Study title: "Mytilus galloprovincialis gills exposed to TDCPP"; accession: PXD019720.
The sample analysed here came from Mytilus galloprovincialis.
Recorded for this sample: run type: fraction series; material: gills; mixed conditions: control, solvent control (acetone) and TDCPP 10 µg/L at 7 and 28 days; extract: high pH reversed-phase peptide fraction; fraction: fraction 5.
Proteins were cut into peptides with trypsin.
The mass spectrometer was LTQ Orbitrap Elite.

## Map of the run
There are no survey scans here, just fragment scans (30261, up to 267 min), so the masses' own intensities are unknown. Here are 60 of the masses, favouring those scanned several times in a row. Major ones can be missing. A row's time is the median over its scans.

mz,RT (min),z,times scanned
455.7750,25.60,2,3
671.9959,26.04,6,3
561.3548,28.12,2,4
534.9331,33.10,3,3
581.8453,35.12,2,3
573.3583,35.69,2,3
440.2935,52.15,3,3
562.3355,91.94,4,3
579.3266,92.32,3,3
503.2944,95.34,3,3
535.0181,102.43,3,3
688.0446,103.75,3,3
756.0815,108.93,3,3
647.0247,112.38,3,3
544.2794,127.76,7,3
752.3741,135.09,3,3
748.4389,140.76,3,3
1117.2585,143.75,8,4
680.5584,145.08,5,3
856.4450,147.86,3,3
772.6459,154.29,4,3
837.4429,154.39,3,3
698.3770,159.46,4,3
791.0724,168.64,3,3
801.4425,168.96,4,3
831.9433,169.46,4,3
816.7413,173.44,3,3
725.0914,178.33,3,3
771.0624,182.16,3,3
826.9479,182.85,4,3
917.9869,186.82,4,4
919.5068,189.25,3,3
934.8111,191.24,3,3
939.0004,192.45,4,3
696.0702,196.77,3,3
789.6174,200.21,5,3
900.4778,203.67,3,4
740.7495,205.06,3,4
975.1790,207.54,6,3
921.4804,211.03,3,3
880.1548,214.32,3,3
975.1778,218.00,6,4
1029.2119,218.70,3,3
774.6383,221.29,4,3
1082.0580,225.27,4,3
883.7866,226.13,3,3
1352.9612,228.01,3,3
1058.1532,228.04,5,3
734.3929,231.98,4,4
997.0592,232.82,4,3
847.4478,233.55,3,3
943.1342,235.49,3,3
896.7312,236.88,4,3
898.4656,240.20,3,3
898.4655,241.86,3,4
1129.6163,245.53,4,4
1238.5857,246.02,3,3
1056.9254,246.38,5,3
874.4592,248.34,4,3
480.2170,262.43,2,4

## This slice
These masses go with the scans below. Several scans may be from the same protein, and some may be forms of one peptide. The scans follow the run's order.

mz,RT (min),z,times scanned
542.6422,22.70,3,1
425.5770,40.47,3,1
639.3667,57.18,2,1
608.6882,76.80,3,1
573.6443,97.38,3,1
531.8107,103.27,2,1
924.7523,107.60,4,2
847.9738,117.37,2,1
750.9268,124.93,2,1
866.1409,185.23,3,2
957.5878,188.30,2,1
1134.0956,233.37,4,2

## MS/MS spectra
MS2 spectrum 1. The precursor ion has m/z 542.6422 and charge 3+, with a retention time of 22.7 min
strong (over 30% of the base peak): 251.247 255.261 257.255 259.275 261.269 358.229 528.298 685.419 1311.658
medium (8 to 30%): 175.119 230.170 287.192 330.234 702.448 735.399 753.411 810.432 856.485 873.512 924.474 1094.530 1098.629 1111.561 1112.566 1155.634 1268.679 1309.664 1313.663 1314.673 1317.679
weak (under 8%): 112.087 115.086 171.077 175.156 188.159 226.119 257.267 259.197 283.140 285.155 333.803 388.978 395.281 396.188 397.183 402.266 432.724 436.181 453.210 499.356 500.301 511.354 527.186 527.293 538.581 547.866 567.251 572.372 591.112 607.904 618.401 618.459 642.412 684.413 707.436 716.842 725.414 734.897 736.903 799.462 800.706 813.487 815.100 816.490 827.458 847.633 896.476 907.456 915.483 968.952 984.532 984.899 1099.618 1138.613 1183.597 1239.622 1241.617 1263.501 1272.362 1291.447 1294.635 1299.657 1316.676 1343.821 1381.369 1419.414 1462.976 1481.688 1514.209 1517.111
ID: [TMT6plex]-GAP[Oxidation]GPQGNP[Oxidation]GK[TMT6plex]R
Confidence in the match: 75%
Explained peaks: 112.087 [immonium R-NH3] | 175.119 [y1] | 230.170 [intact tag] | 259.197 [a1] | 283.140 [int. GPQ] | 287.192 [b1] | 330.234 [a2] | 358.229 [b2] | 396.188 [int. P[Oxidation]GPQ] | 397.183 [int. PQGN] | 453.210 [int. P[Oxidation]GPQG] | 500.301 [a4] | 528.298 [b4] | 567.251 [int. P[Oxidation]GPQGN] | 572.372 [y3-NH3] | 685.419 [y4-NH3] | 702.448 [y4] | 725.414 [a6] | 735.399 [b6-H2O] | 753.411 [b6] | 799.462 [y5-NH3] | 810.432 [b7] | 816.490 [y5] | 856.485 [y6-NH3] | 873.512 [y6] | 896.476 [a8] | 907.456 [b8-NH3] | 924.474 [b8] | 1098.629 [y8] | 1138.613 [y9-NH3] | 1155.634 [y9]

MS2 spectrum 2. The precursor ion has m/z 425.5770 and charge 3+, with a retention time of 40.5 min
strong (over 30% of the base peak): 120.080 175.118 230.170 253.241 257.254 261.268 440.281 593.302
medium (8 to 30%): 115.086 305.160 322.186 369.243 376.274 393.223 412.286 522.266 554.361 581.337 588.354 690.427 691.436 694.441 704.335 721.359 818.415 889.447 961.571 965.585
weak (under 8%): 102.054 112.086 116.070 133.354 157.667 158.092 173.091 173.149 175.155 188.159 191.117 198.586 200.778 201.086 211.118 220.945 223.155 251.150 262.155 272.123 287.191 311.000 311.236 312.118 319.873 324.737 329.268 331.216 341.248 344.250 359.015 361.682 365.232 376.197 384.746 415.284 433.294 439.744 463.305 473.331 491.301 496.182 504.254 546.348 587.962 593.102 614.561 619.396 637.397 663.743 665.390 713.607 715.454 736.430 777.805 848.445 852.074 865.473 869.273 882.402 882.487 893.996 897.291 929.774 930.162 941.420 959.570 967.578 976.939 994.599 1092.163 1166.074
ID: [TMT6plex]-RAPQAEAFR
Confidence in the match: 99%
Explained peaks: 102.054 [immonium E] | 112.086 [immonium R-NH3] | 120.080 [immonium F] | 158.092 [y1-NH3] | 175.118 [y1] | 230.170 [intact tag] | 272.123 [int. AEA] | 305.160 [y2-NH3] | 322.186 [y2] | 376.197 [y3-NH3] | 393.223 [y3] | 440.281 [b2-NH3] | 504.254 [y4-H2O] | 522.266 [y4] | 554.361 [b3] | 593.302 [y5] | 665.390 [b4-NH3] | 704.335 [y6-NH3] | 721.359 [y6] | 736.430 [b5-NH3] | 818.415 [y7] | 865.473 [b6-NH3] | 882.487 [b6] | 889.447 [y8]

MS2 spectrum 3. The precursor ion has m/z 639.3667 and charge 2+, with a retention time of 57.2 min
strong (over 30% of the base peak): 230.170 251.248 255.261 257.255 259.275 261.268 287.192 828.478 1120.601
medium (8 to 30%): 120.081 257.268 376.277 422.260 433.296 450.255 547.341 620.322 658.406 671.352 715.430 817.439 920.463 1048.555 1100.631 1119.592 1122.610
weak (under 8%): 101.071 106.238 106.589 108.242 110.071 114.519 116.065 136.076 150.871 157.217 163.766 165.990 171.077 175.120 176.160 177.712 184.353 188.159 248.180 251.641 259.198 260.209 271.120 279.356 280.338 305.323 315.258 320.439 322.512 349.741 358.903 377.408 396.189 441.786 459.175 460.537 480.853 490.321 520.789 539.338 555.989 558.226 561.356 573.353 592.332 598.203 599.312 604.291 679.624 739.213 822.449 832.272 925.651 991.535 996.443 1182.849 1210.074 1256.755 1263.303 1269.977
ID: [TMT6plex]-GYP[Oxidation]GPQGK[TMT6plex]
Confidence in the match: 90%
Explained peaks: 101.071 [immonium Q] | 136.076 [immonium Y] | 230.170 [intact tag] | 259.198 [a1] | 287.192 [b1] | 376.277 [y1] | 396.189 [int. P[Oxidation]GPQ] | 422.260 [a2] | 433.296 [y2] | 450.255 [b2] | 561.356 [y3] | 592.332 [a4] | 620.322 [b4] | 658.406 [y4] | 715.430 [y5] | 828.478 [y6] | 991.535 [y7]

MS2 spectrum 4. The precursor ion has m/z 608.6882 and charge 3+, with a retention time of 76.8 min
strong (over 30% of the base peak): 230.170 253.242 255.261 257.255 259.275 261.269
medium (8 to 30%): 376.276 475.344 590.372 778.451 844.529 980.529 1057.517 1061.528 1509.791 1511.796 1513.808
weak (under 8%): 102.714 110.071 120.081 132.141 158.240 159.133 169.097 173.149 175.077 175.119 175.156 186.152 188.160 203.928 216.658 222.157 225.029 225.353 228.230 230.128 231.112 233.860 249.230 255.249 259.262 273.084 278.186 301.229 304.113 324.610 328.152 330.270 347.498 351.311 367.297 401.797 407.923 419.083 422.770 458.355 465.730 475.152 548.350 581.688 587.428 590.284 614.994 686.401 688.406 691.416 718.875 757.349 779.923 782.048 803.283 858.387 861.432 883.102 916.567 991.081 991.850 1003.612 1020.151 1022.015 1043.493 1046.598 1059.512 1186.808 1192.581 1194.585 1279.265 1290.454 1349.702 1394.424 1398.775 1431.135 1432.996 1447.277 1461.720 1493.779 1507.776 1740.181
ID: [TMT6plex]-K[TMT6plex]AADAMSTDVK[TMT6plex]
Confidence in the match: 99%
Explained peaks: 230.170 [intact tag] | 376.276 [y1] | 422.770 [b4^2] | 475.344 [y2] | 587.428 [b1] | 590.372 [y3] | 691.416 [y4] | 778.451 [y5] | 844.529 [b4] | 980.529 [y7] | 1046.598 [b6] | 1349.702 [b9]

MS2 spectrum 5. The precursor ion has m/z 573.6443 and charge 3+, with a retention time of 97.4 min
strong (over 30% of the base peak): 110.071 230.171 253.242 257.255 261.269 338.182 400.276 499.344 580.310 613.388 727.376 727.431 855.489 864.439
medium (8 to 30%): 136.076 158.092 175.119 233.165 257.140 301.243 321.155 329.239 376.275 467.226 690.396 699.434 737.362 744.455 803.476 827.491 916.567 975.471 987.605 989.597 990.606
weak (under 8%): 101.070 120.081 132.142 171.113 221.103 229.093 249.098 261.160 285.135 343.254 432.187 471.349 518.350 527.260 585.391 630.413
ID: [TMT6plex]-VAVNNQHFLEYR
Confidence in the match: 99%
Explained peaks: 101.070 [immonium Q] | 110.071 [immonium H] | 120.081 [immonium F] | 136.076 [immonium Y] | 158.092 [y1-NH3] | 171.113 [int. AV] | 175.119 [y1] | 229.093 [int. NN] | 230.171 [intact tag] | 233.165 [int. FL-CO] | 257.140 [int. HF-CO] | 261.160 [int. FL] | 285.135 [int. HF] | 301.243 [a1] | 321.155 [y2-NH3] | 329.239 [b1] | 338.182 [y2] | 400.276 [b2] | 467.226 [y3] | 471.349 [a3] | 499.344 [b3] | 527.260 [int. HFLE] | 580.310 [y4] | 585.391 [a4] | 613.388 [b4] | 699.434 [a5] | 727.376 [y5] | 727.431 [b5] | 827.491 [a6] | 855.489 [b6] | 864.439 [y6] | 975.471 [y7-NH3]

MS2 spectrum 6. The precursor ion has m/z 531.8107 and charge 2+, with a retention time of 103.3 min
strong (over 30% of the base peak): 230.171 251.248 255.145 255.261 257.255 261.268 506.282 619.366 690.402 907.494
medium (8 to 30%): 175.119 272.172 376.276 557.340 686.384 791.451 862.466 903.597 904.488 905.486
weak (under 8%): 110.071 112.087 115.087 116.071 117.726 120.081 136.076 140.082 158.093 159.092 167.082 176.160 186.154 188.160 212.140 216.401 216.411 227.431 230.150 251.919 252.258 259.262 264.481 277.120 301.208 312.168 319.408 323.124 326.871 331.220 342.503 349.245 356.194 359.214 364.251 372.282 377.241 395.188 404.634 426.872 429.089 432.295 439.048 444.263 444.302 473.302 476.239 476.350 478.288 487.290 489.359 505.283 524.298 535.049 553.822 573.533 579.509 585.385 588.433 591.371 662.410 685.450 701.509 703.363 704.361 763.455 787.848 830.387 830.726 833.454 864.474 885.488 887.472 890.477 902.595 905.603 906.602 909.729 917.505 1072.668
ID: [TMT6plex]-FEIATPR
Confidence in the match: 98%
Explained peaks: 112.087 [immonium R-NH3] | 120.081 [immonium F] | 158.093 [y1-NH3] | 175.119 [y1] | 230.171 [intact tag] | 255.145 [y2-NH3] | 272.172 [y2] | 349.245 [a1] | 356.194 [y3-NH3] | 377.241 [b1] | 478.288 [a2] | 506.282 [b2] | 557.340 [y5] | 591.371 [a3] | 619.366 [b3] | 662.410 [a4] | 686.384 [y6] | 690.402 [b4] | 763.455 [a5] | 791.451 [b5]

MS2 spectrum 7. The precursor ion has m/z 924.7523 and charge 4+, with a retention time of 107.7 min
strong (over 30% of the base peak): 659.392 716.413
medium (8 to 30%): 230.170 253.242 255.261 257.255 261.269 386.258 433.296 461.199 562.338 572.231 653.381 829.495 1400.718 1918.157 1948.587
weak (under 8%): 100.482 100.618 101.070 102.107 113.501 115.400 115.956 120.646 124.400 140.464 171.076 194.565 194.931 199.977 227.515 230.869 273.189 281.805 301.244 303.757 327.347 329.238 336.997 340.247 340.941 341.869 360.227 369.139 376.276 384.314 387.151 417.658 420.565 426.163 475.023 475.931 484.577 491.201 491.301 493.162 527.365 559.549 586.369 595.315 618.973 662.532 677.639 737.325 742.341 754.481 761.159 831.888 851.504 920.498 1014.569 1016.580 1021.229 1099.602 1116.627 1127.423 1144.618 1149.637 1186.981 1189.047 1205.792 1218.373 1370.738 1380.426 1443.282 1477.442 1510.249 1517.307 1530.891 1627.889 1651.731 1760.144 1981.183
ID: [TMT6plex]-VGP[Oxidation]PGP[Oxidation]PGPVGK[TMT6plex]P[Oxidation]GTAGPP[Oxidation]GVP[Oxidation]GSEGQLGPEGK[TMT6plex]
Confidence in the match: 10%
Could also be: [TMT6plex]-VGP[Oxidation]PGPP[Oxidation]GPVGK[TMT6plex]P[Oxidation]GTAGP[Oxidation]PGVP[Oxidation]GSEGQLGPEGK[TMT6plex] (10%); [TMT6plex]-VGPP[Oxidation]GP[Oxidation]PGPVGK[TMT6plex]P[Oxidation]GTAGP[Oxidation]PGVP[Oxidation]GSEGQLGPEGK[TMT6plex] (10%)
These differ only in where the modification sits.
Explained peaks for the first candidate: 101.070 [immonium Q] | 171.076 [int. GP[Oxidation]] | 230.170 [intact tag] | 301.244 [a1] | 329.238 [b1] | 376.276 [y1] | 386.258 [b2] | 387.151 [int. P[Oxidation]GSE] | 433.296 [y2] | 562.338 [y3] | 572.231 [int. P[Oxidation]GSEGQ] | 653.381 [b5] | 659.392 [y4] | 716.413 [y5] | 829.495 [y6] | 920.498 [b8] | 1014.569 [y8] | 1116.627 [b10] | 1400.718 [y12] | 1530.891 [b12]

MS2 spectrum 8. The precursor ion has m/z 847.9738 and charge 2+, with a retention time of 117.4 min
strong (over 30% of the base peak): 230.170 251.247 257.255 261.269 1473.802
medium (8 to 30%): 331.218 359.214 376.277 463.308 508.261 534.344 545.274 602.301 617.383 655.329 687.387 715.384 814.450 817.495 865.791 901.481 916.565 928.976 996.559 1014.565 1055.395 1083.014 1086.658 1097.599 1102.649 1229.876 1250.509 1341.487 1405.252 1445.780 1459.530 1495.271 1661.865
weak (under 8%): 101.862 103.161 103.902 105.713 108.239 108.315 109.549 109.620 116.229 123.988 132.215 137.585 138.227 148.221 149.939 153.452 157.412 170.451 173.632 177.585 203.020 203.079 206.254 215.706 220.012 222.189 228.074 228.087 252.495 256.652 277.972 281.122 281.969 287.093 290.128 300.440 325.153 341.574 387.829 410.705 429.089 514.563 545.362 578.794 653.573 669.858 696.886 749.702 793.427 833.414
ID: [TMT6plex]-EADGIVSLM[Oxidation]ASK[TMT6plex]
Confidence in the match: 99%
Explained peaks: 230.170 [intact tag] | 331.218 [a1] | 359.214 [b1] | 376.277 [y1] | 463.308 [y2] | 534.344 [y3] | 545.274 [b3] | 602.301 [b4] | 617.383 [y4-CH4SO] | 687.387 [a5] | 715.384 [b5] | 814.450 [b6] | 817.495 [y6-CH4SO] | 901.481 [b7] | 916.565 [y7-CH4SO] | 996.559 [b8-H2O] | 1014.565 [b8] | 1097.599 [b9-CH4SO]

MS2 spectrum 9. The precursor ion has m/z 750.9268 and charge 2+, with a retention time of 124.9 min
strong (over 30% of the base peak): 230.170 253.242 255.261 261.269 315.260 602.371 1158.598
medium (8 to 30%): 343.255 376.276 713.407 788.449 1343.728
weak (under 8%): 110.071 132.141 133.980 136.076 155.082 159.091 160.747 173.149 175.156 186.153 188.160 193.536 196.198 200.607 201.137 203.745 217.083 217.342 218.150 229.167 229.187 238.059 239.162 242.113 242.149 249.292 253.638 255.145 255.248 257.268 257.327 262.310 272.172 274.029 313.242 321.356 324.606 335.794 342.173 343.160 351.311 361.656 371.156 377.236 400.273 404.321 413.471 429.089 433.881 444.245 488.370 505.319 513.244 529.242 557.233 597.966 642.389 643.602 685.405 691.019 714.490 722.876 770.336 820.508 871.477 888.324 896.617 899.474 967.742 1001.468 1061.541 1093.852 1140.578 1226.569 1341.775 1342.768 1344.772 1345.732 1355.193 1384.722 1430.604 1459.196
ID: [TMT6plex]-IPGSEWPEK[TMT6plex]
Confidence in the match: 99%
Explained peaks: 159.091 [immonium W] | 230.170 [intact tag] | 242.113 [int. PGS] | 315.260 [a1] | 343.255 [b1] | 371.156 [int. PGSE] | 376.276 [y1] | 505.319 [y2] | 557.233 [int. PGSEW] | 602.371 [y3] | 685.405 [a5] | 713.407 [b5] | 788.449 [y4] | 899.474 [b6] | 1061.541 [y7] | 1140.578 [y8-H2O] | 1158.598 [y8]

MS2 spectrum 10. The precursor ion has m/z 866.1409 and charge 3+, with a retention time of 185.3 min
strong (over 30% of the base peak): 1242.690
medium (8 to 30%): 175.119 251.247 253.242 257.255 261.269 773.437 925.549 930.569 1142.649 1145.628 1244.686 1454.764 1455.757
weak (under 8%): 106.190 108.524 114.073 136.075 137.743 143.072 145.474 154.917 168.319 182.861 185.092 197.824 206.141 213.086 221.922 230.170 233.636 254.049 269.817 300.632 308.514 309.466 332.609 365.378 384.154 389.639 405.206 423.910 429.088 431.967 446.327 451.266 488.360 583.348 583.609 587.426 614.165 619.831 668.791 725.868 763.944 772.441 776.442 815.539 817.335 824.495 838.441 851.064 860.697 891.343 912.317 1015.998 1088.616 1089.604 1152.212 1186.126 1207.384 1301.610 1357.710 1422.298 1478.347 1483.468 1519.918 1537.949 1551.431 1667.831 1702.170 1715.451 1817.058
ID: [TMT6plex]-K[TMT6plex]VEDPDPDPGYTLLFYLR
Confidence in the match: 99%
Explained peaks: 136.075 [immonium Y] | 175.119 [y1] | 185.092 [int. DP-CO] | 213.086 [int. DP] | 230.170 [intact tag] | 451.266 [y3] | 587.426 [b1] | 815.539 [b3] | 824.495 [y6] | 925.549 [y7] | 930.569 [b4] | 1088.616 [y8] | 1142.649 [b6] | 1145.628 [y9] | 1242.690 [y10] | 1357.710 [y11] | 1454.764 [y12] | 1455.757 [y12 iso1]

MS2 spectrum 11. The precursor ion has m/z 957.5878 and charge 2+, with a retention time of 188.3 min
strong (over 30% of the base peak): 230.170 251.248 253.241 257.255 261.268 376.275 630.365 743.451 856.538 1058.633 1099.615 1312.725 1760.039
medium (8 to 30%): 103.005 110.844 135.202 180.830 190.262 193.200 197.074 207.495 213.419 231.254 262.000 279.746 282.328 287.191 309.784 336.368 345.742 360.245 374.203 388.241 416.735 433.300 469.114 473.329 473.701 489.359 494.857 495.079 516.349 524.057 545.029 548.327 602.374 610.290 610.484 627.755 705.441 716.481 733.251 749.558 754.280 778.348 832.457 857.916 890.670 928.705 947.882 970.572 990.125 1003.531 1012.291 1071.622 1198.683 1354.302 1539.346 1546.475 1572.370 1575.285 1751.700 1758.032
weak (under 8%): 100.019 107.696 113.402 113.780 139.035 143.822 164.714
ID: [TMT6plex]-GTIEILNEVNLIK[TMT6plex]
Confidence in the match: 99%
Explained peaks: 230.170 [intact tag] | 287.191 [b1] | 360.245 [a2] | 376.275 [y1] | 388.241 [b2] | 473.329 [a3] | 489.359 [y2] | 630.365 [b4] | 716.481 [y4] | 743.451 [b5] | 856.538 [b6] | 970.572 [b7] | 1058.633 [y7] | 1071.622 [a8] | 1099.615 [b8] | 1198.683 [b9] | 1312.725 [b10]

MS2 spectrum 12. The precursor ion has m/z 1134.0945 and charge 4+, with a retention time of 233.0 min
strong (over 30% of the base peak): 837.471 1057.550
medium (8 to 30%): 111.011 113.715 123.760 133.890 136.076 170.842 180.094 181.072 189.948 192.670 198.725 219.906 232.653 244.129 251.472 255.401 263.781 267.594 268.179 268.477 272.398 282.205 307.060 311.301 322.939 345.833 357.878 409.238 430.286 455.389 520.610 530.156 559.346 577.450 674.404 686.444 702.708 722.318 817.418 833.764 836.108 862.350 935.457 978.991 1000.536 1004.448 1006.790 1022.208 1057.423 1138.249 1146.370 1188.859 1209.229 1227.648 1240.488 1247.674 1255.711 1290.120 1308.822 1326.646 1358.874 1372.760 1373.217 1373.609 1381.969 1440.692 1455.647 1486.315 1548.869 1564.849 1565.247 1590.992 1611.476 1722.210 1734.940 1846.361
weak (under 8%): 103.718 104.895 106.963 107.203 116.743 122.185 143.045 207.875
ID: [TMT6plex]-ISPFYYGLGIQNVYDN[Deamidated]GTIFEPAILDIK[TMT6plex]DEDLRER
Confidence in the match: 45%
Could also be: [TMT6plex]-ISPFYYGLGIQN[Deamidated]VYDNGTIFEPAILDIK[TMT6plex]DEDLRER (10%)
Explained peaks for the first candidate: 136.076 [immonium Y] | 430.286 [b2] | 674.404 [b4] | 817.418 [y6] | 837.471 [b5] | 1000.536 [b6] | 1057.550 [b7] | 1227.648 [b9] | 1564.849 [b12-H2O]

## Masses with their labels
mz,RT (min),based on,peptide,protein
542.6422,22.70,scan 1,[TMT6plex]-GAP[Oxidation]GPQGNP[Oxidation]GK[TMT6plex]R (uncertain),"Collagen, type V/XI/XXIV/XXVII, alpha (A0A8B6G747), if the peptide is right"
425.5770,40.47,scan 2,[TMT6plex]-RAPQAEAFR,"Collagen, type V/XI/XXIV/XXVII, alpha (A0A8B6G747)"
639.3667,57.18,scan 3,[TMT6plex]-GYP[Oxidation]GPQGK[TMT6plex],"Collagen, type V/XI/XXIV/XXVII, alpha (A0A8B6G747)"
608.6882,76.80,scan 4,[TMT6plex]-K[TMT6plex]AADAMSTDVK[TMT6plex],Protein disulfide-isomerase (A0A8B6G1S8)
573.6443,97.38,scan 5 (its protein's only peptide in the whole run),[TMT6plex]-VAVNNQHFLEYR,Galectin (A0A0C5PIW4) (rests on one peptide)
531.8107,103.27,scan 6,[TMT6plex]-FEIATPR,Protocadherin Fat 4 (A0A8B6DLH2)
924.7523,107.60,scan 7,[TMT6plex]-VGP[Oxidation]PGP[Oxidation]PGPVGK[TMT6plex]P[Oxidation]GTAGPP[Oxidation]GVP[Oxidation]GSEGQLGPEGK[TMT6plex] (only a guess),"Collagen, type V/XI/XXIV/XXVII, alpha (A0A8B6G747), if the peptide is right"
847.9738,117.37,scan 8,[TMT6plex]-EADGIVSLM[Oxidation]ASK[TMT6plex],Protein disulfide-isomerase (A0A8B6G1S8)
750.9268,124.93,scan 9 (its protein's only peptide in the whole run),[TMT6plex]-IPGSEWPEK[TMT6plex],Prostaglandin-H2 D-isomerase / glutathione transferase (A0A8B6GEG5) (rests on one peptide)
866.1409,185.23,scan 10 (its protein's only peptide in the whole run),[TMT6plex]-K[TMT6plex]VEDPDPDPGYTLLFYLR,2Fe-2S ferredoxin-type domain-containing protein (A0A8B6GV02) (rests on one peptide)
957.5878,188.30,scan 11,[TMT6plex]-GTIEILNEVNLIK[TMT6plex],60S acidic ribosomal protein P0 (B6ZCB2)
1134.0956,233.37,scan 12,[TMT6plex]-ISPFYYGLGIQNVYDN[Deamidated]GTIFEPAILDIK[TMT6plex]DEDLRER (only a guess),"60S acidic ribosomal protein P0 (B6ZCB2), if the peptide is right"

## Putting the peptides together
- Scans 2 and 3: 2 peptides of Collagen, type V/XI/XXIV/XXVII, alpha (MGAL_10B040765, A0A8B6G747). These scans cover residues 254-262 and 778-785 of its 1179 residues. Scans 1 and 7 may belong here too.
- Scans 4 and 8: 2 peptides of Protein disulfide-isomerase (MGAL_10B041861, A0A8B6G1S8). These scans cover residues 112-123 and 165-175 of its 492 residues.